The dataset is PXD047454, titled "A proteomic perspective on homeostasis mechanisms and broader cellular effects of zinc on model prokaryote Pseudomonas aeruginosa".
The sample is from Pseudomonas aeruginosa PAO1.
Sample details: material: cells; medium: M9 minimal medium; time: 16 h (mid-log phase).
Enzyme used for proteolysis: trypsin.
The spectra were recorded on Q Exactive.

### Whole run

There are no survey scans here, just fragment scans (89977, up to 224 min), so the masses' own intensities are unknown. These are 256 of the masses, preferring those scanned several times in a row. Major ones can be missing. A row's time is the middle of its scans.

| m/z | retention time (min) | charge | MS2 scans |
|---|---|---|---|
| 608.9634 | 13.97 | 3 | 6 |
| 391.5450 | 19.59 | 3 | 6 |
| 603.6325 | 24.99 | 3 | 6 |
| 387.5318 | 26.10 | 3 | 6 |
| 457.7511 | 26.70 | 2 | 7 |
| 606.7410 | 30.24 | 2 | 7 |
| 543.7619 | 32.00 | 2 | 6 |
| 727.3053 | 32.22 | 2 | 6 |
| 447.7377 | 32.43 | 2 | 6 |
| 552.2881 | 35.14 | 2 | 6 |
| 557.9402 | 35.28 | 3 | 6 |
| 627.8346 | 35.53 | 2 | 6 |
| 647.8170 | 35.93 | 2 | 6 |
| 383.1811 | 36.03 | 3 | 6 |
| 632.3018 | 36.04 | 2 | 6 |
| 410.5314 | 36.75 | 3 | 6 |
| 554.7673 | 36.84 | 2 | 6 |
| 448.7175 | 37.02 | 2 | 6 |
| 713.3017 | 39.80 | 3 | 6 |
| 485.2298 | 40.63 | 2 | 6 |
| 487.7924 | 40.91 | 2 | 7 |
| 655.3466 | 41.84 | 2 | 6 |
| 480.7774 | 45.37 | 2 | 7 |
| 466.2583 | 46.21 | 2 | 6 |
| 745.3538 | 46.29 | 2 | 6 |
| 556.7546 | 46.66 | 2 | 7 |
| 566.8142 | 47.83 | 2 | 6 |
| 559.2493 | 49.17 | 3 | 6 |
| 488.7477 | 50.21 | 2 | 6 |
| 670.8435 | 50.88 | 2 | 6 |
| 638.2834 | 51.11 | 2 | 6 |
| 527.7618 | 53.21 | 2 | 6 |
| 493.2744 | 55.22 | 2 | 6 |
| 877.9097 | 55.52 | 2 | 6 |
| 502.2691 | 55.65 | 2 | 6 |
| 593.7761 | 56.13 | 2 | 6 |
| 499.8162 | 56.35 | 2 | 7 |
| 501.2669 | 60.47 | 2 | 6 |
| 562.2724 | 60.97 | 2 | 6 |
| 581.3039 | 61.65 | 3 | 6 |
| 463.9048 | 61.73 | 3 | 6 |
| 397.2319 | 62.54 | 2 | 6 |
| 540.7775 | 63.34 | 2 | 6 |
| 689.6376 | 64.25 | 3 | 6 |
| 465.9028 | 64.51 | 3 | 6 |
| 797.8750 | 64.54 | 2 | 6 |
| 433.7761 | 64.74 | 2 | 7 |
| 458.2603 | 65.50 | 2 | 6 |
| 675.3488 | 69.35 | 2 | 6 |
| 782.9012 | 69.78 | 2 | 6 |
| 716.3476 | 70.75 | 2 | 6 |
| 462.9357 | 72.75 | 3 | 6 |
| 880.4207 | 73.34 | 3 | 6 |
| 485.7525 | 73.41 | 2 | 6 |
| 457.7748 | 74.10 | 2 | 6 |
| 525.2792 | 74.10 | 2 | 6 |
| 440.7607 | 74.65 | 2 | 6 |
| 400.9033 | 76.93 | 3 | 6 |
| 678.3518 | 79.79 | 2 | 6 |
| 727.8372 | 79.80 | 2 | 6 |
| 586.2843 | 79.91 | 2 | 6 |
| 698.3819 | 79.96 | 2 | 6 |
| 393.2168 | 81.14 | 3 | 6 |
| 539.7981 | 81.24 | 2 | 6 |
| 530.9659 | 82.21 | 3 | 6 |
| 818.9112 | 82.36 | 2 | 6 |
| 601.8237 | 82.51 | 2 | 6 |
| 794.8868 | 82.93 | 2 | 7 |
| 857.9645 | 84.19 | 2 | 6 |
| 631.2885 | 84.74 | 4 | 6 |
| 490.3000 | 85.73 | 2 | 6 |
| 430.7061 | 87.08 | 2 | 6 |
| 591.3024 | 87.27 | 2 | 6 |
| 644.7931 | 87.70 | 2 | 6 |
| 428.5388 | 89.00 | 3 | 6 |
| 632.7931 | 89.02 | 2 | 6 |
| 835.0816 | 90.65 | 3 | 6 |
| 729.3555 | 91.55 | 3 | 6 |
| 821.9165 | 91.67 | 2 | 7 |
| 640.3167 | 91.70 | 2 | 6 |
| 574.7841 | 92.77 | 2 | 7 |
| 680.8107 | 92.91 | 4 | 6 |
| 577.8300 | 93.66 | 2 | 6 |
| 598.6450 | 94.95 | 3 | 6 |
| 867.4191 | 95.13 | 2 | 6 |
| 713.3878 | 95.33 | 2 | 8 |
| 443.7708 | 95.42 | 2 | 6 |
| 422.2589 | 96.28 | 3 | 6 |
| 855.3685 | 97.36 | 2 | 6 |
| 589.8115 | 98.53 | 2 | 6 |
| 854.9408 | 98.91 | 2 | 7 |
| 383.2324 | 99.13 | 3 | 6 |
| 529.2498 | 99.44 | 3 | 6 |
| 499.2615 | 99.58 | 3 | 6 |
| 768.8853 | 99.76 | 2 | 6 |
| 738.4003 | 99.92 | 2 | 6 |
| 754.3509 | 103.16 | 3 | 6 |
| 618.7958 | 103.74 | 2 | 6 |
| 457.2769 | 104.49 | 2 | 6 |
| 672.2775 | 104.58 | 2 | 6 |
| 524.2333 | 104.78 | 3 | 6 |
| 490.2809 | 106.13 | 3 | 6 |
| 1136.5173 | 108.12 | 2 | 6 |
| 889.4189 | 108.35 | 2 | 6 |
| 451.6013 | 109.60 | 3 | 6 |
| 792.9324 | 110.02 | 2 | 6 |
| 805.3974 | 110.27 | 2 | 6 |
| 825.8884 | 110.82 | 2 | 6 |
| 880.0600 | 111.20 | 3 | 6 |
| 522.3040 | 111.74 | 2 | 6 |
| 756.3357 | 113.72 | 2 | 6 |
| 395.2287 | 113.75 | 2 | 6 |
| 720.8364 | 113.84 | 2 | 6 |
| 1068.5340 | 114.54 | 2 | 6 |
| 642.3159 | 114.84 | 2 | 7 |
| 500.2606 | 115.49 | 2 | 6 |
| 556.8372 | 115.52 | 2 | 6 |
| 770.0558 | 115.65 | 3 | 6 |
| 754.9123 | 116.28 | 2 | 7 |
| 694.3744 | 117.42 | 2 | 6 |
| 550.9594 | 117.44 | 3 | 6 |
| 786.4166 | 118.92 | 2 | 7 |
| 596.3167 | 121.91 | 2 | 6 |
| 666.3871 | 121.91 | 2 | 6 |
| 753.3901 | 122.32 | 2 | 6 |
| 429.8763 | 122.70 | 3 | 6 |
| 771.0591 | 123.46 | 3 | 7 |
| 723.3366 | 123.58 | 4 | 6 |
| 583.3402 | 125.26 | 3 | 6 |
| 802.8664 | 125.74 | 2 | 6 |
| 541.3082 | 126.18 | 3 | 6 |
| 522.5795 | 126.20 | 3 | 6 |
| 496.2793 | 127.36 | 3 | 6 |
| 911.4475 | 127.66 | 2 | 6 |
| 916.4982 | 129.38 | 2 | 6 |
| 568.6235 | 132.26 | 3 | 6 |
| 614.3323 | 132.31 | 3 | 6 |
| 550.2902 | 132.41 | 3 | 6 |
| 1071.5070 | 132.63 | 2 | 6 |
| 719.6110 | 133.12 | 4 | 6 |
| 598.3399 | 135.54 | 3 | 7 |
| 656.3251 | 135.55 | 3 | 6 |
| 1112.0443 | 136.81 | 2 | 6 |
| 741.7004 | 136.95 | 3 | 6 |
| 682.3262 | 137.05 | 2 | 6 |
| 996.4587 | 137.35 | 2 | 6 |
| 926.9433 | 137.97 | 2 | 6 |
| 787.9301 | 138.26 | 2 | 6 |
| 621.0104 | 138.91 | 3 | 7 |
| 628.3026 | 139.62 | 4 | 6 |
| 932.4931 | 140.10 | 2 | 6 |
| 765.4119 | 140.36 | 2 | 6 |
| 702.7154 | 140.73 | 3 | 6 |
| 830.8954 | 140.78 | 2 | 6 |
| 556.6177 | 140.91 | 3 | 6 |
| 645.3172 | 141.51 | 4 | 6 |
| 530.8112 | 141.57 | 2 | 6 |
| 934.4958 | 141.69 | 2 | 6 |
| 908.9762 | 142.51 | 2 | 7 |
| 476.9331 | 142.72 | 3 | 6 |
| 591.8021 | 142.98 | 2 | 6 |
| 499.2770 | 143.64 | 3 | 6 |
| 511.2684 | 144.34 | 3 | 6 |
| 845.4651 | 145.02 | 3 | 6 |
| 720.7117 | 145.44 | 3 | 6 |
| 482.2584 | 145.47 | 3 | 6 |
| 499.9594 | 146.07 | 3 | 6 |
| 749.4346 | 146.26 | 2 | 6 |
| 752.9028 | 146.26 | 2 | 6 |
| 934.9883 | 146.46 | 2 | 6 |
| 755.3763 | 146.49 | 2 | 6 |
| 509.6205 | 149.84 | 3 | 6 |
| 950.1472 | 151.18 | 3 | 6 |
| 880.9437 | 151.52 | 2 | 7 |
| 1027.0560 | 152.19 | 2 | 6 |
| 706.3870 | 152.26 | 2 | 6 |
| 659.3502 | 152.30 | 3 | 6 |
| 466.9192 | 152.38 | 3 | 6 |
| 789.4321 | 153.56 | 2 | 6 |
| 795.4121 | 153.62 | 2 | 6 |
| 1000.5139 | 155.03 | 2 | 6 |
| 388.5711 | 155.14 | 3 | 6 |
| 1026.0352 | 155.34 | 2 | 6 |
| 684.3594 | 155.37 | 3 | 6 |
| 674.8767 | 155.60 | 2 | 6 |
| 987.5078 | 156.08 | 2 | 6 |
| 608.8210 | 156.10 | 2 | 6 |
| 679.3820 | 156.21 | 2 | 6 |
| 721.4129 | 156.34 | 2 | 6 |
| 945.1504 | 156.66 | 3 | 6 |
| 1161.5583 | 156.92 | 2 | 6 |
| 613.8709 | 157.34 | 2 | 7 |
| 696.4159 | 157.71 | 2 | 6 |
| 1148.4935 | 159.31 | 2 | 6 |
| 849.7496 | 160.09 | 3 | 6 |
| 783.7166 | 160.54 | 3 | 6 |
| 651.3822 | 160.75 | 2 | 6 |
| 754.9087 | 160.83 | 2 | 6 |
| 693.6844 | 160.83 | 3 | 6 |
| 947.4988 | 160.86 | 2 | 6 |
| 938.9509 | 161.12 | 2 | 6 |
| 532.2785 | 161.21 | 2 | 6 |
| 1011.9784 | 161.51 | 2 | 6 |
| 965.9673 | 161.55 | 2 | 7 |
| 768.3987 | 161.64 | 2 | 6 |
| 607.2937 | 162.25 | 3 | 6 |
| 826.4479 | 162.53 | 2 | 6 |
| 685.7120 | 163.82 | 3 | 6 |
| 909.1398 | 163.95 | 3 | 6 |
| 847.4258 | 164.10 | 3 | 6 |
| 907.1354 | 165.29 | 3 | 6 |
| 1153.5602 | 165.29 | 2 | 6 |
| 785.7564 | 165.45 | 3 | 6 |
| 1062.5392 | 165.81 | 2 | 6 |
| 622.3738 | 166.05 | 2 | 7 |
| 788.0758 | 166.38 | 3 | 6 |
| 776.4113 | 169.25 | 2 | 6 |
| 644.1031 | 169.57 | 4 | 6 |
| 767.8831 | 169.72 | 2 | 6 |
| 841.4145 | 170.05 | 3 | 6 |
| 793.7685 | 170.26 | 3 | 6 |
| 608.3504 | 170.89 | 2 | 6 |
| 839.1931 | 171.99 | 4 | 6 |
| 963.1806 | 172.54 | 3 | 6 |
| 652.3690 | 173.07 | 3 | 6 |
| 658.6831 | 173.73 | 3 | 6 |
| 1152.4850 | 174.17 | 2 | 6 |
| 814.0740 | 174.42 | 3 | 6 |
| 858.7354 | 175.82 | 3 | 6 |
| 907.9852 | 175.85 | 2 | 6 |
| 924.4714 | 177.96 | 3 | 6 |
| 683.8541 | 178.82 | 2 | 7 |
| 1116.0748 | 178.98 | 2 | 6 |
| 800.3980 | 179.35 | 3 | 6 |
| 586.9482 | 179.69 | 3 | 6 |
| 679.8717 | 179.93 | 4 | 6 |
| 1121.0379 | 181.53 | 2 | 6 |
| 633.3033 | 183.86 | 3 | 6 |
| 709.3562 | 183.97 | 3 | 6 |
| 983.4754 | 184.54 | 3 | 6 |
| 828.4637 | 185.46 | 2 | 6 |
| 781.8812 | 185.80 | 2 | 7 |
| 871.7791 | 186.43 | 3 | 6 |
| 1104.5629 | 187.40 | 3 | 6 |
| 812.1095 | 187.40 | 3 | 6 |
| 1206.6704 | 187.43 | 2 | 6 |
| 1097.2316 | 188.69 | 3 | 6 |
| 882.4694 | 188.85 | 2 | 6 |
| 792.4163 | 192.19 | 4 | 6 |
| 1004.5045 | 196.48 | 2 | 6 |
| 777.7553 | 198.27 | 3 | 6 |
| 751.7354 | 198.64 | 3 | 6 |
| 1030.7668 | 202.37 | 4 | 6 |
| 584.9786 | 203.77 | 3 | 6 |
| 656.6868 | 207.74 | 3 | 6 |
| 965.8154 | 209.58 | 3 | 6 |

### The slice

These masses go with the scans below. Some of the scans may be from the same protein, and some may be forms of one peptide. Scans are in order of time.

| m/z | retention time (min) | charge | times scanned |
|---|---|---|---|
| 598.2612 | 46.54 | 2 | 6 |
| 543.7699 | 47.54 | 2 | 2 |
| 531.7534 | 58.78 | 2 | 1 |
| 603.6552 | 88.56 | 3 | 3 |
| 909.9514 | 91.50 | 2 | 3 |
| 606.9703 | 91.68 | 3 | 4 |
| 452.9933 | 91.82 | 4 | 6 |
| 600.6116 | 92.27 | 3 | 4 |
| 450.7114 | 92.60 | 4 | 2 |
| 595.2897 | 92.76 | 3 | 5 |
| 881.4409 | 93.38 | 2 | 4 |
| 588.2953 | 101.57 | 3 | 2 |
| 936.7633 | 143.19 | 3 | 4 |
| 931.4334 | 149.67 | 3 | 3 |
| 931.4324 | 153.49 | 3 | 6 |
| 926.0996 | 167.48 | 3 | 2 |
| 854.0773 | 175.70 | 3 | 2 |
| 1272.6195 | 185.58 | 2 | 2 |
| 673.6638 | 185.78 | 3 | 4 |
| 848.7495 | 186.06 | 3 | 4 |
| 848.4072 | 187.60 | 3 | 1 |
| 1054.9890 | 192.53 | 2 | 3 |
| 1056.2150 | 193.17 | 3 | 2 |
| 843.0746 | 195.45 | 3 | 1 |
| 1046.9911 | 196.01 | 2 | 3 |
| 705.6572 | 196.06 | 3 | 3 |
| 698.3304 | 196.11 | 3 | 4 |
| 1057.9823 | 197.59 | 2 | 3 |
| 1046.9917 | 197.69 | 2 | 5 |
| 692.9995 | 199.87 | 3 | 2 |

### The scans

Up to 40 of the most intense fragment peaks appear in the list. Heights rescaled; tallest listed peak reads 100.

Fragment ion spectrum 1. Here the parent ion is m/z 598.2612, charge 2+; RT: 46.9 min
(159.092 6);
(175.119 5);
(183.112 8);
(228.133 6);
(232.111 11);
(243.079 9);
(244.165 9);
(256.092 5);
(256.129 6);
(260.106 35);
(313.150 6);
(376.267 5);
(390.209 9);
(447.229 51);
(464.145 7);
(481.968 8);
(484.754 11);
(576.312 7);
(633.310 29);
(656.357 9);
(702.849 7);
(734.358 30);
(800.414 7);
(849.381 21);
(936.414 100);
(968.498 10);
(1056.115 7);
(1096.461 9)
Top hit: VC[Carbamidomethyl]SDTWGGSAR (near certain)
From: Elongation factor Tu (tufA, P09591)
Matched peaks:
159.092,Imm-W
175.119,y1
232.111,a2
260.106,b2
390.209,y4
447.229,y5
464.145,internal C[Carbamidomethyl]SDT
633.310,y6
734.358,y7
849.381,y8
936.414,y9

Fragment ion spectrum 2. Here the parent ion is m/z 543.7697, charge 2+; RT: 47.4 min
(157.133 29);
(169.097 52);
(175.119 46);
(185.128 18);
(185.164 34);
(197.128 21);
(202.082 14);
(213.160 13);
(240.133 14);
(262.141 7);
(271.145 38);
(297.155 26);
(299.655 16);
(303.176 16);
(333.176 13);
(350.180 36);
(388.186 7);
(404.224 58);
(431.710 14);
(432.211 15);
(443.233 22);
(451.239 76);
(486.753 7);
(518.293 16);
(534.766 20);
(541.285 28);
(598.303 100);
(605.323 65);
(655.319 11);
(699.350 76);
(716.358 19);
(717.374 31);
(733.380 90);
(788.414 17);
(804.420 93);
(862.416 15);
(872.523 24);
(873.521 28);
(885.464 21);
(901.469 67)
Top hit: [Gln->pyro-Glu]-QLYTGHTQR (near certain)
From: Citrate synthase (gltA, P14165)
Matched peaks:
175.119,y1
197.128,a2
262.141,y4-H2O 2+
271.145,y4 2+
299.655,y5 2+
303.176,y2
350.180,y6 2+
388.186,b3
404.224,y3
431.710,y7 2+
432.211,y7 2+ M+1
534.766,parent-H2O 2+
541.285,y4
598.303,y5
699.350,y6
862.416,y7
Likely also present: LAPAQSTLER (2+, m/z 543.30): b2 185.128, y4 518.293, y5 605.323, y6 733.380, y7 804.420, y8 901.469

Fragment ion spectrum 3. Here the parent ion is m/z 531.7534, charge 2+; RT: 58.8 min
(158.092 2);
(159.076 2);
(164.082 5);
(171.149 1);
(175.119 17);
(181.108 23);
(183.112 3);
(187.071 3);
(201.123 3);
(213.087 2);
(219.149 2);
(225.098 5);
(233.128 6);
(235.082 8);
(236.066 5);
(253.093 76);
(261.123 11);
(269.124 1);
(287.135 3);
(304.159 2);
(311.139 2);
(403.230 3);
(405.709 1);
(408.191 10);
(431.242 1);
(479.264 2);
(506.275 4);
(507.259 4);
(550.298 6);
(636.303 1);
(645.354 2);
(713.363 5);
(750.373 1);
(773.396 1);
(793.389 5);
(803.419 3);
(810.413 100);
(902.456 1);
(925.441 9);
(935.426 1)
Top hit: HDPYFVER (near certain)
From: Citrate synthase (gltA, P14165)
Matched peaks:
158.092,y1-NH3
175.119,y1
213.087,internal DP
225.098,a2
233.128,internal PY-CO
235.082,b2-H2O
253.093,b2
261.123,internal PY
287.135,y2-NH3
304.159,y2
311.139,internal YF
403.230,y3
405.709,y6 2+
408.191,internal PYF
507.259,internal PYFV
550.298,y4
636.303,internal PYFVE
713.363,y5
793.389,y6-NH3
810.413,y6
925.441,y7

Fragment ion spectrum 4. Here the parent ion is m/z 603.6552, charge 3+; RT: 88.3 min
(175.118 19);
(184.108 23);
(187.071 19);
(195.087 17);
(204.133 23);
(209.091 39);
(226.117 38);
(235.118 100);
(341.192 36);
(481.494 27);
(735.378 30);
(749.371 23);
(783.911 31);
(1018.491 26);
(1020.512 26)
Top hit: NKPHVNVGTIGHVDHGK (very likely)
From: Elongation factor Tu (tufA, P09591)
Matched peaks:
195.087,internal GH
204.133,y2
226.117,b2-NH3
235.118,internal PH
341.192,y3
735.378,y14 2+
749.371,y7
783.911,y15 2+
1020.512,y10

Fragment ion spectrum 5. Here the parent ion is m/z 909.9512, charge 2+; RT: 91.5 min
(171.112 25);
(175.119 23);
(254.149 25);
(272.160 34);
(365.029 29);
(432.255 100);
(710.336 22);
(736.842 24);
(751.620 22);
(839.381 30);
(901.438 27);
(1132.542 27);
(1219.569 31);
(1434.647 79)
Top hit: GITINTSH[Carbamidomethyl]VEYDSAVR (likely)
From: Elongation factor Tu (tufA, P09591), if the peptide is right
Matched peaks:
171.112,b2
175.119,y1
254.149,b3-H2O
272.160,b3
432.255,y4
839.381,y7
901.438,parent-NH3 2+
1132.542,y9
1219.569,y10
1434.647,y12

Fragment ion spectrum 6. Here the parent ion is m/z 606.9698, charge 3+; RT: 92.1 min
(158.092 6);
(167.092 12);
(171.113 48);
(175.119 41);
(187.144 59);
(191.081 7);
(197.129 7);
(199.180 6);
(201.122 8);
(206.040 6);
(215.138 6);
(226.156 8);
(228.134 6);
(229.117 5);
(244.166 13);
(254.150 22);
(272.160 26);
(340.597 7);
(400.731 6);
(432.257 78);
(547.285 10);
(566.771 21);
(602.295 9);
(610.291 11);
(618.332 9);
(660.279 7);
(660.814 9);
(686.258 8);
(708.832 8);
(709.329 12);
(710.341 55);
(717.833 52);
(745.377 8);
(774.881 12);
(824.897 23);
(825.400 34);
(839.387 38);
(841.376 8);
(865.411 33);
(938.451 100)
Top hit: GITINTSH[Carbamidomethyl]VEYDSAVR (very likely)
From: Elongation factor Tu (tufA, P09591)
Matched peaks:
158.092,y1-NH3
171.113,b2
175.119,y1
187.144,internal IT-CO
197.129,internal IT-H2O
201.122,internal VE-CO
215.138,internal IT
228.134,internal IN
229.117,internal VE
244.166,a3
254.150,b3-H2O
272.160,b3
432.257,y4
547.285,y5
566.771,y9 2+
610.291,y10 2+
660.814,y11 2+
708.832,y12-H2O 2+
709.329,y12-NH3 2+
710.341,y6
717.833,y12 2+
824.897,y14 2+
825.400,y14 2+ M+1
839.387,y7
938.451,y8

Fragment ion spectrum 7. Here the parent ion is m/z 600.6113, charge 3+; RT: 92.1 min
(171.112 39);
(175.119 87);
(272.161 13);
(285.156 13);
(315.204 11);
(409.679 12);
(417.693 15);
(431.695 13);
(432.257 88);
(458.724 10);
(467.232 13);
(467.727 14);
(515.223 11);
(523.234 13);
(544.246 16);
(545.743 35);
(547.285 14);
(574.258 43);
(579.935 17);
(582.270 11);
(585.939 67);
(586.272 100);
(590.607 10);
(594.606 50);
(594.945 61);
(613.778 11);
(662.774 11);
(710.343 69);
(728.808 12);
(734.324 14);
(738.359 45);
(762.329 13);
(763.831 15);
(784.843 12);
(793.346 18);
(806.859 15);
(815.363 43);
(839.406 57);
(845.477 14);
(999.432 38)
Top hit: unknown

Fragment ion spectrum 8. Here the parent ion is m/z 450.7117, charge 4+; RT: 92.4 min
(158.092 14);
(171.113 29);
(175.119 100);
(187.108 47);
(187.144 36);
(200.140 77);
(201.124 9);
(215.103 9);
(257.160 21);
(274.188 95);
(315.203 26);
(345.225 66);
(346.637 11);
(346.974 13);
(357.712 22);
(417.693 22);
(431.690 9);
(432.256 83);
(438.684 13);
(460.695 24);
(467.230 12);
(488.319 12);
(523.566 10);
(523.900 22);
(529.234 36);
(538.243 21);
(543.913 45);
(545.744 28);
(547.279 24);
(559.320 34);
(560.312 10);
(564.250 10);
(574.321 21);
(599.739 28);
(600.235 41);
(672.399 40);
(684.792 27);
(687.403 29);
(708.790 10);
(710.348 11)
Top hit: GITINTSHVEYDSAVR with a calcium ion in place of two protons (+37.947 Da) (unlocalised) (toss-up)
From: Elongation factor Tu (tufA, P09591), if the peptide is right
Matched peaks:
158.092,y1-NH3
171.113,b2
175.119,y1
257.160,y2-NH3
274.188,y2
345.225,y3
432.256,y4
543.913,y14 3+
545.744,b10 2+
547.279,y5
684.792,b12 2+
710.348,y6

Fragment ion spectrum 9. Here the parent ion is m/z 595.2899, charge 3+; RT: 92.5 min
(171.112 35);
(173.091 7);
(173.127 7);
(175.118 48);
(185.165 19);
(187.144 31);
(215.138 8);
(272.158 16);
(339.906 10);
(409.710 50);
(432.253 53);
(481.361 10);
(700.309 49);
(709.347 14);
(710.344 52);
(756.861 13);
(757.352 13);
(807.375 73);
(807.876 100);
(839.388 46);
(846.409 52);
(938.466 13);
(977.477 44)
Top hit: unidentified

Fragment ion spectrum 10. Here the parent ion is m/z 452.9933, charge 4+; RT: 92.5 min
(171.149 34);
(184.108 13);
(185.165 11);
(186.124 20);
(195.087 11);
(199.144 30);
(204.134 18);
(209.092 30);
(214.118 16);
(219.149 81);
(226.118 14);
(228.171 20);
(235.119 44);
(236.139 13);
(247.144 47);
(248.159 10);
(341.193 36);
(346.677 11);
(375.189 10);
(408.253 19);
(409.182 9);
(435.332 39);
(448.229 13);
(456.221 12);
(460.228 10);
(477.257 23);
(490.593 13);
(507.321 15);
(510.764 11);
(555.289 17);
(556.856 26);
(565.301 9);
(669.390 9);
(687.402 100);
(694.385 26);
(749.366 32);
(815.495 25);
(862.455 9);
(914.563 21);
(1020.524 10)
The same neutral mass as scan 4, at another charge, but 4 min later. Shared peaks include that scan's y2, y3, y7 and y10.
Top hit: NKPHVNVGTIGHVDHGK (near certain)
From: Elongation factor Tu (tufA, P09591)
Matched peaks:
186.124,y2-H2O
204.134,y2
226.118,b2-NH3
341.193,y3
346.677,y6 2+
375.189,y7 2+
409.182,internal GHVD
448.229,internal PHVN
456.221,y4
460.228,b4-NH3
477.257,b4
490.593,y14 3+
510.764,y10 2+
555.289,y5
749.366,y7
862.455,y8
1020.524,y10

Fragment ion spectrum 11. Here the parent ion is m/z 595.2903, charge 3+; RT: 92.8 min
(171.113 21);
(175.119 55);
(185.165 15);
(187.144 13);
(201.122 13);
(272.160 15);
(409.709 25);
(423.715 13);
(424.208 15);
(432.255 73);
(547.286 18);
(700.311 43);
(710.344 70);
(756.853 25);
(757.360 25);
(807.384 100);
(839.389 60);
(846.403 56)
Top hit: not identified

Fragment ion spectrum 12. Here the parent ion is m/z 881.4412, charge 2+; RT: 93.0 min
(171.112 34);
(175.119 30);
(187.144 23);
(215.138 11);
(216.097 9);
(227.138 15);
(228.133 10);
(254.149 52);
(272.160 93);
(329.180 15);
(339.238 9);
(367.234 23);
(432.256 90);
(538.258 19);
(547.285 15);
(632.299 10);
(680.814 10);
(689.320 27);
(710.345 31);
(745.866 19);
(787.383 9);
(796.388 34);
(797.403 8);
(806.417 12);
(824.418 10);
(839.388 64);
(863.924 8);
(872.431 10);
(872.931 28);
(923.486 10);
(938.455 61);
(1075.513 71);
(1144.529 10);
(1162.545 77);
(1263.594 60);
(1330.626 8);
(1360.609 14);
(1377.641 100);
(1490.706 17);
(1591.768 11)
Compared with scan 6, the neutral mass is about 57.02 Da lighter. The peaks in common include that scan's b2, b3, y1, y4, y5, y6, y7 and y8. Shifted by that mass, divided by the ion's charge: scan 6's y9 2+ to 538.258, y11 2+ to 632.299, y12 2+ to 689.320, y14 2+ to 796.388.
Top hit: GITINTSHVEYDSAVR (near certain)
From: Elongation factor Tu (tufA, P09591)
Matched peaks:
171.112,b2
175.119,y1
187.144,internal IT-CO
215.138,internal IT
216.097,internal NT
228.133,internal IN
254.149,b3-H2O
272.160,b3
329.180,internal TIN
367.234,b4-H2O
432.256,y4
538.258,y9 2+
547.285,y5
632.299,y11 2+
680.814,y12-NH3 2+
689.320,y12 2+
710.345,y6
745.866,y13 2+
787.383,y14-H2O 2+
796.388,y14 2+
806.417,b8-H2O
824.418,b8
839.388,y7
872.431,parent-H2O 2+
872.931,parent-NH3 2+
923.486,b9
938.455,y8
1075.513,y9
1144.529,y10-H2O
1162.545,y10
1263.594,y11
1330.626,b12
1360.609,y12-NH3
1377.641,y12
1591.768,y14

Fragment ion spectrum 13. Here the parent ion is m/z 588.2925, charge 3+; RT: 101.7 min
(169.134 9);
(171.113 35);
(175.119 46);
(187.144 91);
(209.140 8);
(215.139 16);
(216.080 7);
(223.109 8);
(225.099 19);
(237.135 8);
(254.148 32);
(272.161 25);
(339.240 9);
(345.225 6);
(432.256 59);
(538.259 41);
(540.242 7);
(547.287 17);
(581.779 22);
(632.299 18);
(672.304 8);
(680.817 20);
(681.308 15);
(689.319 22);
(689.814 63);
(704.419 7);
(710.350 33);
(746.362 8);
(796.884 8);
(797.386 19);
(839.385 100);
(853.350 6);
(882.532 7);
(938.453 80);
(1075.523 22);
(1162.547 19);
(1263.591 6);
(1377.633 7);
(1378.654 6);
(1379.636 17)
Compared with scan 12, this peptide measures about 0.99 Da heavier. Shared peaks include scan 12's y6, y7, y8, y9, y9 2+, y10, y11 and y11 2+. Shifted by that mass, divided by the ion's charge: that scan's y12 2+ to 689.814, y13 2+ to 746.362, y14 2+ to 796.884.
Top hit: GITIN[Deamidated]TSHVEYDSAVR (near certain)
From: Elongation factor Tu (tufA, P09591)
Matched peaks:
171.113,b2
175.119,y1
187.144,internal IT-CO
209.140,internal HV-CO
215.139,internal IT
225.099,internal SH
237.135,internal HV
254.148,b3-H2O
272.161,b3
345.225,y3
432.256,y4
538.259,y9 2+
547.287,y5
581.779,y10 2+
632.299,y11 2+
680.817,y12-H2O 2+
681.308,y12-NH3 2+
689.814,y12 2+
710.350,y6
746.362,y13 2+
796.884,y14 2+
839.385,y7
938.453,y8
1075.523,y9
1162.547,y10
1263.591,y11

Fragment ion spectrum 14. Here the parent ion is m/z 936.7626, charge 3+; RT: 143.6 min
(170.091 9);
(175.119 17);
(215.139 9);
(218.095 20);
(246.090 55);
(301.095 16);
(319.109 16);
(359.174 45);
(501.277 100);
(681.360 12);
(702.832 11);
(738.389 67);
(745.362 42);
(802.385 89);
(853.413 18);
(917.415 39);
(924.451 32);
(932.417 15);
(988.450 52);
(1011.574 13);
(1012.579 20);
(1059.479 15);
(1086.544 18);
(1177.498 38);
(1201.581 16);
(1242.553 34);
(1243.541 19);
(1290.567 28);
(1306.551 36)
Top hit: NMITGAAQM[Oxidation]DGAILVC[Carbamidomethyl]SAADGPM[Oxidation]PQTR (very likely)
From: Elongation factor Tu (tufA, P09591)
Matched peaks:
175.119,y1
215.139,internal IT
218.095,a2
246.090,b2
301.095,internal C[Carbamidomethyl]SA-H2O
319.109,internal C[Carbamidomethyl]SA
359.174,b3
501.277,y4
738.389,y7-CH4SO
745.362,y6
802.385,y7
853.413,y8-CH4SO
917.415,y8
924.451,y9-CH4SO
988.450,y9
1059.479,y10
1177.498,b12
1242.553,y12-CH4SO
1306.551,y12

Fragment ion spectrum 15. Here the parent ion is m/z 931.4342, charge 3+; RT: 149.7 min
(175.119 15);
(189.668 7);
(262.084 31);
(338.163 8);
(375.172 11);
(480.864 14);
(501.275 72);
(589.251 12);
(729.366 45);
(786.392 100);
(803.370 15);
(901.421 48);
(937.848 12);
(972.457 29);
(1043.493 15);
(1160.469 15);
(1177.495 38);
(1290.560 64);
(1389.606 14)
Against scan 14, the neutral mass is about 15.99 Da lighter. Shared peaks include that scan's b12, y1 and y4. Shifted by that mass: that scan's y6 to 729.366, y7 to 786.392, y8 to 901.421, y9 to 972.457, y10 to 1043.493.
Top hit: NM[Oxidation]ITGAAQMDGAILVC[Carbamidomethyl]SAADGPMPQTR (near certain)
From: Elongation factor Tu (tufA, P09591)
Matched peaks:
175.119,y1
262.084,b2
375.172,b3
501.275,y4
729.366,y6
786.392,y7
803.370,b8
901.421,y8
972.457,y9
1043.493,y10
1160.469,b12-NH3
1177.495,b12
1290.560,b13
1389.606,y13

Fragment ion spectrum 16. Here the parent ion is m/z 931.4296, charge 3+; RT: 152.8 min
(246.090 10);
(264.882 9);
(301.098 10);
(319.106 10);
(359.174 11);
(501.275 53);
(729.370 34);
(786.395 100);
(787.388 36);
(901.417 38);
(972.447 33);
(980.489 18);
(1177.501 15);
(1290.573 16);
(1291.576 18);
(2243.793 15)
Same precursor as scan 15, but 3 min later. A modification may sit on another residue here, which would move the fragments between the two sites. The peaks in common include scan 15's b12, b13, y4, y6, y7, y8 and y9.
Top hit: NMITGAAQM[Oxidation]DGAILVC[Carbamidomethyl]SAADGPMPQTR (very likely)
From: Elongation factor Tu (tufA, P09591)
Matched peaks:
246.090,b2
301.098,internal C[Carbamidomethyl]SA-H2O
319.106,internal C[Carbamidomethyl]SA
359.174,b3
501.275,y4
729.370,y6
786.395,y7
787.388,b8
901.417,y8
972.447,y9
1177.501,b12
1290.573,b13
1291.576,b13 M+1

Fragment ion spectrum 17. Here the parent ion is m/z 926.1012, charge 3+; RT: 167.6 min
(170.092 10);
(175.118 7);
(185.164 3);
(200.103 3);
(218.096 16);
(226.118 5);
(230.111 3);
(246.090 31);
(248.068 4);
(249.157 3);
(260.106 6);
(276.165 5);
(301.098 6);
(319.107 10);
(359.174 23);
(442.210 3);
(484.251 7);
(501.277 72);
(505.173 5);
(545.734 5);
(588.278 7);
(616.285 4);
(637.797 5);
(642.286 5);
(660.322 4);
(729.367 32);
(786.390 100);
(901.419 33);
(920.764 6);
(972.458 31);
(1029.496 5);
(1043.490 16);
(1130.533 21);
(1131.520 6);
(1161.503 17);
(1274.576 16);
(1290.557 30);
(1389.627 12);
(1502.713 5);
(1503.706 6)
Compared with scan 16, this peptide measures about 15.99 Da lighter. Shared peaks include that scan's b2, b3, y4, y6, y7, y8 and y9. Moved by the same mass: that scan's b12 to 1161.503, b13 to 1274.576.
Top hit: NMITGAAQMDGAILVC[Carbamidomethyl]SAADGPMPQTR (near certain)
From: Elongation factor Tu (tufA, P09591)
Matched peaks:
175.118,y1
200.103,internal AQ
218.096,a2
226.118,internal PQ
230.111,internal QT
246.090,b2
248.068,internal C[Carbamidomethyl]S
260.106,internal QM
276.165,y2
301.098,internal C[Carbamidomethyl]SA-H2O
319.107,internal C[Carbamidomethyl]SA
359.174,b3
442.210,b4-H2O
484.251,y4-NH3
501.277,y4
588.278,b6
642.286,b7-NH3
729.367,y6
786.390,y7
901.419,y8
972.458,y9
1043.490,y10
1130.533,y11
1161.503,b12
1274.576,b13
1290.557,y12
1389.627,y13
1502.713,y14
1503.706,y14 M+1

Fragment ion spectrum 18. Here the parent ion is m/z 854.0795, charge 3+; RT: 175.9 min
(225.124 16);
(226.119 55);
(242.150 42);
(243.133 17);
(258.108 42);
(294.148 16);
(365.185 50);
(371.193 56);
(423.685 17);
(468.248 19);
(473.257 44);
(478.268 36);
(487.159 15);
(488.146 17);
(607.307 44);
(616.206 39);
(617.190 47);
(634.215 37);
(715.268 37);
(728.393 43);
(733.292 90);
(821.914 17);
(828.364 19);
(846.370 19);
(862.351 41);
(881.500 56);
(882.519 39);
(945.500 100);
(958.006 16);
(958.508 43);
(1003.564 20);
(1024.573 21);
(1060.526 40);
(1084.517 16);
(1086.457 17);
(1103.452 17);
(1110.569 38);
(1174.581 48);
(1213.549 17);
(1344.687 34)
Top hit: QTC[Carbamidomethyl]DEVLQELGINDPQLELAM[Oxidation]K (near certain)
From: Citrate synthase (gltA, P14165)
Matched peaks:
225.124,internal EL-H2O
226.119,internal PQ
242.150,internal LQ
243.133,internal EL
258.108,internal QE
294.148,y2
365.185,y3
371.193,internal LQE
468.248,internal PQLE
473.257,y8 2+
478.268,y4
487.159,b4-H2O
488.146,b4-NH3
607.307,y5
616.206,b5-H2O
617.190,b5-NH3
634.215,b5
715.268,b6-H2O
733.292,b6
828.364,b7-H2O
846.370,b7
945.500,y8
1060.526,y9
1086.457,b9-NH3
1103.452,b9
1174.581,y10
1344.687,y12

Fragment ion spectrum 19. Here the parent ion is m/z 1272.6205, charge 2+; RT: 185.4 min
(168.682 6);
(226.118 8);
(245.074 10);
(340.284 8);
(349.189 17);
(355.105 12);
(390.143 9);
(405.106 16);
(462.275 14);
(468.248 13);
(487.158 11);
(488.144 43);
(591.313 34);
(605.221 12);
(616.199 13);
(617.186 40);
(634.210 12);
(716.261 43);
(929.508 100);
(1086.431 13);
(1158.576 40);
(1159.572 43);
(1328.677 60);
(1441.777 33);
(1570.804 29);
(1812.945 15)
Against scan 18, the neutral mass is about 15.99 Da lighter. Recurring here: that scan's b5. Shifted by that mass: that scan's y3 to 349.189, y4 to 462.275, y5 to 591.313, y8 to 929.508, y10 to 1158.576.
Top hit: QTC[Carbamidomethyl]DEVLQELGINDPQLELAMK (very likely)
From: Citrate synthase (gltA, P14165)
Matched peaks:
226.118,internal PQ
245.074,internal DE
349.189,y3
390.143,b3
405.106,internal C[Carbamidomethyl]DE
462.275,y4
487.158,b4-H2O
488.144,b4-NH3
591.313,y5
616.199,b5-H2O
617.186,b5-NH3
634.210,b5
929.508,y8
1086.431,b9-NH3
1158.576,y10
1159.572,y10 M+1
1328.677,y12
1441.777,y13
1570.804,y14

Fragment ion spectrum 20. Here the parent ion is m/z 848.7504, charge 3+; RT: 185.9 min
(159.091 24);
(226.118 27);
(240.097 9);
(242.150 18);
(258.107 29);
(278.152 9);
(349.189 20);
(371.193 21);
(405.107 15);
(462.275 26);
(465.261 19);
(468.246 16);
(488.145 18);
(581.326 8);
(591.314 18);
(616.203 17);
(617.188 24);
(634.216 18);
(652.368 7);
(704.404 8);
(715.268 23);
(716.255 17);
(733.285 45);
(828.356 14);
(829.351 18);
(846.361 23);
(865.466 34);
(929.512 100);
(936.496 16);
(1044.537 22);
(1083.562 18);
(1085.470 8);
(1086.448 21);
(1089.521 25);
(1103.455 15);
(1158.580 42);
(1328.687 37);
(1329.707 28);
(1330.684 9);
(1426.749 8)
Same neutral mass as scan 19, in a different charge state and at about the same time. Shared peaks include that scan's b5, y3, y4, y5, y8, y10 and y12.
Top hit: QTC[Carbamidomethyl]DEVLQELGINDPQLELAMK (near certain)
From: Citrate synthase (gltA, P14165)
Matched peaks:
226.118,internal PQ
240.097,internal QE-H2O
242.150,internal LQ
258.107,internal QE
278.152,y2
349.189,y3
371.193,internal LQE
405.107,internal C[Carbamidomethyl]DE
462.275,y4
465.261,y8 2+
468.246,internal PQLE
488.145,b4-NH3
581.326,internal PQLEL
591.314,y5
616.203,b5-H2O
617.188,b5-NH3
634.216,b5
652.368,internal PQLELA
704.404,y6
715.268,b6-H2O
716.255,b6-NH3
733.285,b6
828.356,b7-H2O
829.351,b7-NH3
846.361,b7
929.512,y8
1044.537,y9
1085.470,b9-H2O
1086.448,b9-NH3
1103.455,b9
1158.580,y10
1328.687,y12

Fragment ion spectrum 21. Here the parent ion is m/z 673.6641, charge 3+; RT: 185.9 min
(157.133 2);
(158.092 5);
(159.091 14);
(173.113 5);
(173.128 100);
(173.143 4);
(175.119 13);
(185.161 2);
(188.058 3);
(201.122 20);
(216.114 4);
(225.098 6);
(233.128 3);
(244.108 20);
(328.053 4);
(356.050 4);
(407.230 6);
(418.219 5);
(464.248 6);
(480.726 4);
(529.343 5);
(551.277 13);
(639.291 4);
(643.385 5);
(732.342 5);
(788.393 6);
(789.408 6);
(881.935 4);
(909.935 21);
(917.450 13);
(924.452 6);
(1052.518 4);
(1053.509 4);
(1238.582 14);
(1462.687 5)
Top hit: TVGWISHWQEMLSGPYK (near certain)
From: Citrate synthase (gltA, P14165)
Matched peaks:
159.091,Imm-W
173.128,a2
201.122,b2
216.114,internal GW-CO
225.098,internal SH
244.108,internal GW
407.230,y3
464.248,y4
551.277,y5
788.393,y13 2+
909.935,y15 2+
924.452,y8
1052.518,y9
1238.582,y10
1462.687,y12

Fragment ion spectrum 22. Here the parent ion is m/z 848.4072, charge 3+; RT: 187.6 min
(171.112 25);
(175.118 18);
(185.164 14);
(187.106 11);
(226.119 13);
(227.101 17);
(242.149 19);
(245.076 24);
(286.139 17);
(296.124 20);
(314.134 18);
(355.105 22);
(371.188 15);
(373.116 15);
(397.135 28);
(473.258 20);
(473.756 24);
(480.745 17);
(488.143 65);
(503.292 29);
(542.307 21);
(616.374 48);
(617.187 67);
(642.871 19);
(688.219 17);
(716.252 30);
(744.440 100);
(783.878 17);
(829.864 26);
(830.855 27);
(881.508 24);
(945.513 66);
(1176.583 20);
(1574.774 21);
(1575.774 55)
Compared with scan 18, this peptide measures about 17.02 Da lighter. Recurring here: that scan's y8 and y8 2+. Moved by the same mass: scan 18's b5 to 617.187.
Top hit: [Gln->pyro-Glu]-QTC[Carbamidomethyl]DEVLQELGINDPQLELAM[Oxidation]K (toss-up)
From: Citrate synthase (gltA, P14165), if the peptide is right
Matched peaks:
355.105,b3-H2O
373.116,b3
473.258,y8 2+
488.143,b4
617.187,b5
716.252,b6
881.508,y8-CH4SO
945.513,y8

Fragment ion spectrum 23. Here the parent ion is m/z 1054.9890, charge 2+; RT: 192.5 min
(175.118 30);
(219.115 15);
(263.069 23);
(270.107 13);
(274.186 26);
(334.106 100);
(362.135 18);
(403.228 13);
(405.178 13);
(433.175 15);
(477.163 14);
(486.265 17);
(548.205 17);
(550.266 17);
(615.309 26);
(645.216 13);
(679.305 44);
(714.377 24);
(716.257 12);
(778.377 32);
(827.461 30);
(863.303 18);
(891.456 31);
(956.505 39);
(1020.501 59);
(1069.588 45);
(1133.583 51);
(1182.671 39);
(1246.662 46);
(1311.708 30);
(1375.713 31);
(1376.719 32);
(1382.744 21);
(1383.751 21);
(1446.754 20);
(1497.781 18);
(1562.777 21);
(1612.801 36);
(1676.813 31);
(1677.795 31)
Top hit: ADM[Oxidation]VDDAELLELVEM[Oxidation]EVR (near certain)
From: Elongation factor Tu (tufA, P09591)
Matched peaks:
175.118,y1
263.069,internal DM[Oxidation]
270.107,b3-CH4SO
274.186,y2
334.106,b3
362.135,internal DM[Oxidation]V
403.228,y3
405.178,a4
433.175,b4
477.163,internal DM[Oxidation]VD
486.265,y4-CH4SO
548.205,b5
550.266,y4
615.309,y5-CH4SO
645.216,b6-H2O
679.305,y5
714.377,y6-CH4SO
716.257,b7-H2O
778.377,y6
827.461,y7-CH4SO
863.303,b8
891.456,y7
956.505,y8-CH4SO
1020.501,y8
1069.588,y9-CH4SO
1133.583,y9
1182.671,y10-CH4SO
1246.662,y10
1311.708,y11-CH4SO
1375.713,y11
1376.719,y11 M+1
1382.744,y12-CH4SO
1383.751,y12-CH4SO M+1
1446.754,y12
1497.781,y13-CH4SO
1612.801,y14-CH4SO
1676.813,y14

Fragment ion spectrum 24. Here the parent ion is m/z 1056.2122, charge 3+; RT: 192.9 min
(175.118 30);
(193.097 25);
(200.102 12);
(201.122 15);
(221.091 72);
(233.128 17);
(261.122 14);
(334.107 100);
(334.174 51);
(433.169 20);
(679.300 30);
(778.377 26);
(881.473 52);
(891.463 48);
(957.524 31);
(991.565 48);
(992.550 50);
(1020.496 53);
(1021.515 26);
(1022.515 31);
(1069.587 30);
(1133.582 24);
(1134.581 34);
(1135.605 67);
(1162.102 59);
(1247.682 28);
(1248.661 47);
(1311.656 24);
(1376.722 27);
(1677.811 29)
Relative to scan 23, this peptide measures about 1057.65 Da heavier. The peaks in common include that scan's y1, y5, y6, y7, y8 and y9.
Top hit: PYIVVFLNKADMVDDAELLELVEM[Oxidation]EVR (very likely)
From: Elongation factor Tu (tufA, P09591)
Matched peaks:
175.118,y1
233.128,a2
261.122,b2
679.300,y5
778.377,y6
891.463,y7
1020.496,y8
1069.587,y9-CH4SO
1133.582,y9
1134.581,y9 M+1

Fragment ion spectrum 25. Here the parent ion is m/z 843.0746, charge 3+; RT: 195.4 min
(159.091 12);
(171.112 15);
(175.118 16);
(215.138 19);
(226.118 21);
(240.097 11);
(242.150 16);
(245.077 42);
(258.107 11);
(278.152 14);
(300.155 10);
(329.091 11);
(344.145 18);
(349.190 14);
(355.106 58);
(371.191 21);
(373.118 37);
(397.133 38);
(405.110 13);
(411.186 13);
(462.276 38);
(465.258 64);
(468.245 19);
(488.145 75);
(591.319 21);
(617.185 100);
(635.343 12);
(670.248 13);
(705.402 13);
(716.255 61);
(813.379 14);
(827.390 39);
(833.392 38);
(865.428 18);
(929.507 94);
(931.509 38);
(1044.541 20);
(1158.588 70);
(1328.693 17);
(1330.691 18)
Relative to scan 19, this peptide measures about 17.02 Da lighter. Shared peaks include scan 19's y3, y4, y5, y8, y10 and y12. Shifted by that mass: scan 19's b3 to 373.118, b5 to 617.185.
Top hit: [Gln->pyro-Glu]-QTC[Carbamidomethyl]DEVLQELGINDPQLELAMK (near certain)
From: Citrate synthase (gltA, P14165)
Matched peaks:
171.112,internal LG
226.118,internal PQ
240.097,internal QE-H2O
242.150,internal LQ
245.077,internal DE
258.107,internal QE
278.152,y2
300.155,internal ELG
344.145,internal DEV
349.190,y3
355.106,b3-H2O
371.191,internal LQE
373.118,b3
405.110,internal C[Carbamidomethyl]DE
462.276,y4
465.258,y8 2+
468.245,internal PQLE
488.145,b4
591.319,y5
617.185,b5
716.255,b6
929.507,y8
1044.541,y9
1158.588,y10
1328.693,y12

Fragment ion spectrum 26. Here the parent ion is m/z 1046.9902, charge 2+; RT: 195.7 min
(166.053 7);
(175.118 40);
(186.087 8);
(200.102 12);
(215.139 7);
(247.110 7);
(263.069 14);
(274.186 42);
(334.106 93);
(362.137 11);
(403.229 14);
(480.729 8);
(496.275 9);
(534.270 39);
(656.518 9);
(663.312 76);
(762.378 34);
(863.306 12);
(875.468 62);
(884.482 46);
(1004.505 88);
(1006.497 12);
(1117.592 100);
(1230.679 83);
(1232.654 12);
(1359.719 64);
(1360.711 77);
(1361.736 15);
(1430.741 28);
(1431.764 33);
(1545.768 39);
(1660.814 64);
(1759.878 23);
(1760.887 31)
Relative to scan 23, the neutral mass is about 16.00 Da lighter. The peaks in common include scan 23's b3, b8, y1, y2 and y3. Shifted by that mass: that scan's y4 to 534.270, y5 to 663.312, y6 to 762.378, y7 to 875.468, y8 to 1004.505.
Top hit: ADM[Oxidation]VDDAELLELVEMEVR (near certain)
From: Elongation factor Tu (tufA, P09591)
Matched peaks:
175.118,y1
247.110,internal M[Oxidation]V
263.069,internal DM[Oxidation]
274.186,y2
334.106,b3
362.137,internal DM[Oxidation]V
403.229,y3
534.270,y4
663.312,y5
762.378,y6
863.306,b8
875.468,y7
1004.505,y8
1117.592,y9
1230.679,y10
1359.719,y11
1360.711,y11 M+1
1430.741,y12
1545.768,y13
1660.814,y14
1759.878,y15
1760.887,y15 M+1

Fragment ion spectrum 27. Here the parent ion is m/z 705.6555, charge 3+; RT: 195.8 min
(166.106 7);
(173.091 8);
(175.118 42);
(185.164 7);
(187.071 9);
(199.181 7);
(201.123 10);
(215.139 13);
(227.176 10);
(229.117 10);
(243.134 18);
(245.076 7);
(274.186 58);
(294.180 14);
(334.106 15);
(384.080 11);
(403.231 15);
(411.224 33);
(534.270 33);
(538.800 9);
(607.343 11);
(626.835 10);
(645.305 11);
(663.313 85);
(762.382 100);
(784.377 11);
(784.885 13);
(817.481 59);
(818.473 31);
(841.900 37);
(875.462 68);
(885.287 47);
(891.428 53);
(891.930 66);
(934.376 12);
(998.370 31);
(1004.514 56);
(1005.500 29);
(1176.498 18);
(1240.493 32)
Compared with scan 23, this peptide measures about 5.98 Da heavier. Shared peaks include scan 23's b3, y1, y2 and y3.
Top hit: ADM[Oxidation]VDDAELLELVEMEVR, carrying a sodium ion in place of a proton (+21.982 Da) at an undetermined site (very likely)
From: Elongation factor Tu (tufA, P09591)
Matched peaks:
175.118,y1
187.071,b2
199.181,internal LL-CO
201.123,internal VE-CO
215.139,internal EL-CO
227.176,internal LL
229.117,internal VE
243.134,internal EL
274.186,y2
334.106,b3
403.231,y3
534.270,y4
645.305,y5-H2O
663.313,y5
762.382,y6
784.377,y13 2+
784.885,y13 2+ M+1
841.900,y14 2+
875.462,y7
885.287,b8
891.428,y15 2+
891.930,y15 2+ M+1
934.376,b9-CH4SO
998.370,b9
1004.514,y8
1176.498,b11-CH4SO
1240.493,b11

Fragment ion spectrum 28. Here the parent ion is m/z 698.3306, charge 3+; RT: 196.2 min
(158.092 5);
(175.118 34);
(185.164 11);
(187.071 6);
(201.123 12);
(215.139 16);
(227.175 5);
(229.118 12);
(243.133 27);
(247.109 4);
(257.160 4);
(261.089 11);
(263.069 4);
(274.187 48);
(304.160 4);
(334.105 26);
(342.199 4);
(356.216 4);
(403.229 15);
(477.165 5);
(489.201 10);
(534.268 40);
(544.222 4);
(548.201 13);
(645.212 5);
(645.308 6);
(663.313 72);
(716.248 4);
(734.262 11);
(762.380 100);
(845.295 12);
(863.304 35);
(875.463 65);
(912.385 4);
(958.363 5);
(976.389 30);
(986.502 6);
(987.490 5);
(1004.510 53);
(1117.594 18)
The same neutral mass as scan 26, at another charge. Recurring here: scan 26's y2, y3, y4, y5, y6, y7, y8 and y9.
Top hit: ADM[Oxidation]VDDAELLELVEMEVR (near certain)
From: Elongation factor Tu (tufA, P09591)
Matched peaks:
158.092,y1-NH3
175.118,y1
187.071,b2
201.123,internal VE-CO
215.139,internal EL-CO
227.175,internal LL
229.118,internal VE
243.133,internal EL
247.109,internal M[Oxidation]V
257.160,y2-NH3
261.089,internal EM
263.069,internal DM[Oxidation]
274.187,y2
334.105,b3
342.199,internal ELV
356.216,internal ELL
403.229,y3
477.165,internal DM[Oxidation]VD
489.201,internal VEME
534.268,y4
548.201,b5
645.212,b6-H2O
663.313,y5
716.248,b7-H2O
734.262,b7
762.380,y6
845.295,b8-H2O
863.304,b8
875.463,y7
976.389,b9
986.502,y8-H2O
1004.510,y8
1117.594,y9

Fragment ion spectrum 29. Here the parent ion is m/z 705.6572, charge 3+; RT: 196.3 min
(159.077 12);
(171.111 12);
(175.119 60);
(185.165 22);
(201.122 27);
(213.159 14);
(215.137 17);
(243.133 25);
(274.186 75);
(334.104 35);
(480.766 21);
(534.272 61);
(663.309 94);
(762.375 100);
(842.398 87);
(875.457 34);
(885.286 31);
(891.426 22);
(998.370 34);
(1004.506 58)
The same precursor as scan 27. A modification may sit on another residue here, which would move the fragments between the two sites. Recurring here: scan 27's y1, y2, y4, y5, y6, y7, y8 and y15 2+.
Top hit: ADM[Oxidation]VDDAELLELVEMEVR plus a sodium ion in place of a proton (+21.982 Da), site not determined (very likely)
From: Elongation factor Tu (tufA, P09591)
Matched peaks:
159.077,a2
175.119,y1
185.165,internal LV-CO
213.159,internal LV
215.137,internal EL-CO
243.133,internal EL
274.186,y2
334.104,b3
534.272,y4
663.309,y5
762.375,y6
875.457,y7
885.286,b8
891.426,y15 2+
998.370,b9
1004.506,y8

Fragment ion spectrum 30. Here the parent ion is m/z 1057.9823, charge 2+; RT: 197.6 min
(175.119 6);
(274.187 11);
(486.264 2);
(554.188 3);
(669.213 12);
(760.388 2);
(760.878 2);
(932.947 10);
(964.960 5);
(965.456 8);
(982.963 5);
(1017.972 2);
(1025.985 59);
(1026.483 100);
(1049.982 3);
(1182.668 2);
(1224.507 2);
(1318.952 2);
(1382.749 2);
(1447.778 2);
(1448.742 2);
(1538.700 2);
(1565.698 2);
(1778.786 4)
Top hit: ADMVDDAELLELVEM[Oxidation]EVR + a sodium ion in place of a proton (+21.982 Da) (site open) (toss-up)
From: Elongation factor Tu (tufA, P09591), if the peptide is right
Matched peaks:
175.119,y1
274.187,y2
486.264,y4-CH4SO
554.188,b5
669.213,b6
1025.985,parent-CH4SO 2+
1026.483,parent-CH4SO 2+ M+1
1182.668,y10-CH4SO
1224.507,b11
1382.749,y12-CH4SO
1565.698,b14

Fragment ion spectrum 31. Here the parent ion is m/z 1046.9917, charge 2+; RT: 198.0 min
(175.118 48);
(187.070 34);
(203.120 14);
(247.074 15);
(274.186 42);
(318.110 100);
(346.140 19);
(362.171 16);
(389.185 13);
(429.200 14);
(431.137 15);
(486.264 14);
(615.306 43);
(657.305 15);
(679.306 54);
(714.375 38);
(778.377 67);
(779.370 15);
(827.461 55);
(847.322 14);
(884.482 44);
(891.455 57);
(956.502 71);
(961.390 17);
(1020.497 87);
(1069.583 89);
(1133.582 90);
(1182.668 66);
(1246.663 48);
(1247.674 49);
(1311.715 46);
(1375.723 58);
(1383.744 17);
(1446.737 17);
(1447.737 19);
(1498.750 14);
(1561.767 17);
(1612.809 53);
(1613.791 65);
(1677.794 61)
Same neutral mass as scan 28, at another charge, but 2 min later. A modification may sit on another residue here, which would move the fragments between the two sites. The peaks in common include scan 28's b2, y1 and y2.
Top hit: ADMVDDAELLELVEM[Oxidation]EVR (near certain)
From: Elongation factor Tu (tufA, P09591)
Matched peaks:
175.118,y1
187.070,b2
247.074,internal DM
274.186,y2
318.110,b3
346.140,internal DMV
431.137,internal DDAE
486.264,y4-CH4SO
615.306,y5-CH4SO
679.306,y5
714.375,y6-CH4SO
778.377,y6
827.461,y7-CH4SO
891.455,y7
956.502,y8-CH4SO
1020.497,y8
1069.583,y9-CH4SO
1133.582,y9
1182.668,y10-CH4SO
1246.663,y10
1247.674,y10 M+1
1311.715,y11-CH4SO
1446.737,y12
1447.737,y12 M+1
1561.767,y13

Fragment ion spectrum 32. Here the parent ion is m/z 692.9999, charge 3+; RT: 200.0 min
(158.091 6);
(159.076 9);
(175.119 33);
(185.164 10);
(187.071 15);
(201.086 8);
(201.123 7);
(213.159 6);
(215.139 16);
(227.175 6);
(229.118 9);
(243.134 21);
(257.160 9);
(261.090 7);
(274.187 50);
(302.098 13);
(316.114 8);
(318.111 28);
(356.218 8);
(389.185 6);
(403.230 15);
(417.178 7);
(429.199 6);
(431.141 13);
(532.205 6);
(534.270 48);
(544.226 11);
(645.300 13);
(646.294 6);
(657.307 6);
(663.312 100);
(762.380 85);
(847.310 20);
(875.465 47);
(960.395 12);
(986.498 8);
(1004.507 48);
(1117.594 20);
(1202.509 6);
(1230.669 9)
Compared with scan 26, the neutral mass is about 15.99 Da lighter. The peaks in common include that scan's y3, y4, y5, y6, y7, y8, y9 and y10. Moved by the same mass: scan 26's b3 to 318.111, b8 to 847.310.
Top hit: ADMVDDAELLELVEMEVR (near certain)
From: Elongation factor Tu (tufA, P09591)
Matched peaks:
158.091,y1-NH3
159.076,a2
175.119,y1
185.164,internal LV-CO
187.071,b2
201.086,internal AE
201.123,internal VE-CO
213.159,internal LV
215.139,internal EL-CO
227.175,internal LL
229.118,internal VE
243.134,internal EL
257.160,y2-NH3
261.090,internal EM
274.187,y2
302.098,internal DDA
316.114,internal DAE
318.111,b3
356.218,internal ELL
389.185,a4
403.230,y3
417.178,b4
429.199,internal DAEL
431.141,internal DDAE
532.205,b5
534.270,y4
645.300,y5-H2O
663.312,y5
762.380,y6
847.310,b8
875.465,y7
960.395,b9
986.498,y8-H2O
1004.507,y8
1117.594,y9
1230.669,y10

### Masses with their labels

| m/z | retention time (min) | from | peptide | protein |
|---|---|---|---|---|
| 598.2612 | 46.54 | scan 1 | VC[Carbamidomethyl]SDTWGGSAR | tufA |
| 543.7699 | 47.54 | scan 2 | [Gln->pyro-Glu]-QLYTGHTQR | gltA |
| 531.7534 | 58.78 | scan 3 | HDPYFVER | gltA |
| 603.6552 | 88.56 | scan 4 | NKPHVNVGTIGHVDHGK | tufA |
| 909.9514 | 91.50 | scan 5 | GITINTSH[Carbamidomethyl]VEYDSAVR (uncertain) | tufA, if the peptide is right |
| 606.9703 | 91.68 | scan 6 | GITINTSH[Carbamidomethyl]VEYDSAVR | tufA |
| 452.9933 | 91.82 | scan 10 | NKPHVNVGTIGHVDHGK | tufA |
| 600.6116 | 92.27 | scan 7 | unassigned | - |
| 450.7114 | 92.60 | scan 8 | GITINTSHVEYDSAVR, carrying a calcium ion in place of two protons (+37.947 Da) at an undetermined site (only a guess) | tufA, if the peptide is right |
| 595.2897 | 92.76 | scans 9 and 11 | unassigned | - |
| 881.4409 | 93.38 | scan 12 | GITINTSHVEYDSAVR | tufA |
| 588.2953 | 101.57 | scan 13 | GITIN[Deamidated]TSHVEYDSAVR | tufA |
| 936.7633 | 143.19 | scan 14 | NMITGAAQM[Oxidation]DGAILVC[Carbamidomethyl]SAADGPM[Oxidation]PQTR | tufA |
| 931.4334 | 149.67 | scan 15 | NM[Oxidation]ITGAAQMDGAILVC[Carbamidomethyl]SAADGPMPQTR | tufA |
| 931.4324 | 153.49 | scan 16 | NMITGAAQM[Oxidation]DGAILVC[Carbamidomethyl]SAADGPMPQTR | tufA |
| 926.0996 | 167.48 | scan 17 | NMITGAAQMDGAILVC[Carbamidomethyl]SAADGPMPQTR | tufA |
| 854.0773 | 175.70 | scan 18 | QTC[Carbamidomethyl]DEVLQELGINDPQLELAM[Oxidation]K | gltA |
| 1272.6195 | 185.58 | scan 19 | QTC[Carbamidomethyl]DEVLQELGINDPQLELAMK | gltA |
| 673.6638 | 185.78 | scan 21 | TVGWISHWQEMLSGPYK | gltA |
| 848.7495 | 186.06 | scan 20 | QTC[Carbamidomethyl]DEVLQELGINDPQLELAMK | gltA |
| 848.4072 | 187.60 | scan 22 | [Gln->pyro-Glu]-QTC[Carbamidomethyl]DEVLQELGINDPQLELAM[Oxidation]K (uncertain) | gltA, if the peptide is right |
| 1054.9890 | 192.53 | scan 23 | ADM[Oxidation]VDDAELLELVEM[Oxidation]EVR | tufA |
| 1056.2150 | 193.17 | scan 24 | PYIVVFLNKADMVDDAELLELVEM[Oxidation]EVR | tufA |
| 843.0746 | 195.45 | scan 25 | [Gln->pyro-Glu]-QTC[Carbamidomethyl]DEVLQELGINDPQLELAMK | gltA |
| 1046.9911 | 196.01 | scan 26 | ADM[Oxidation]VDDAELLELVEMEVR | tufA |
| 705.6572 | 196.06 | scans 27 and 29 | ADM[Oxidation]VDDAELLELVEMEVR + a sodium ion in place of a proton (+21.982 Da) (site open) | tufA |
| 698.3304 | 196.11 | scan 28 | ADM[Oxidation]VDDAELLELVEMEVR | tufA |
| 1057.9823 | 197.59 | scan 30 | ADMVDDAELLELVEM[Oxidation]EVR plus a sodium ion in place of a proton (+21.982 Da), site not determined (only a guess) | tufA, if the peptide is right |
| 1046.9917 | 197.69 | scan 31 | ADMVDDAELLELVEM[Oxidation]EVR | tufA |
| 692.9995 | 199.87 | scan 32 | ADMVDDAELLELVEMEVR | tufA |

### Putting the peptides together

- Scans 1, 4, 6, 10, 12, 13, 14, 15, 16, 17, 23, 24, 26, 27, 28, 29, 31 and 32: 6 peptides of Elongation factor Tu (tufA, P09591). These scans cover residues 9-25, 35-45, 60-75, 91-117 and 129-155 of its 397 residues. Scans 5, 8 and 30 may belong here too.
- Scans 2, 3, 18, 19, 20, 21 and 25: 4 peptides of Citrate synthase (gltA, P14165). These scans cover residues 321-342, 349-356, 389-405 and 411-419 of its 428 residues. Scan 22 may belong here too.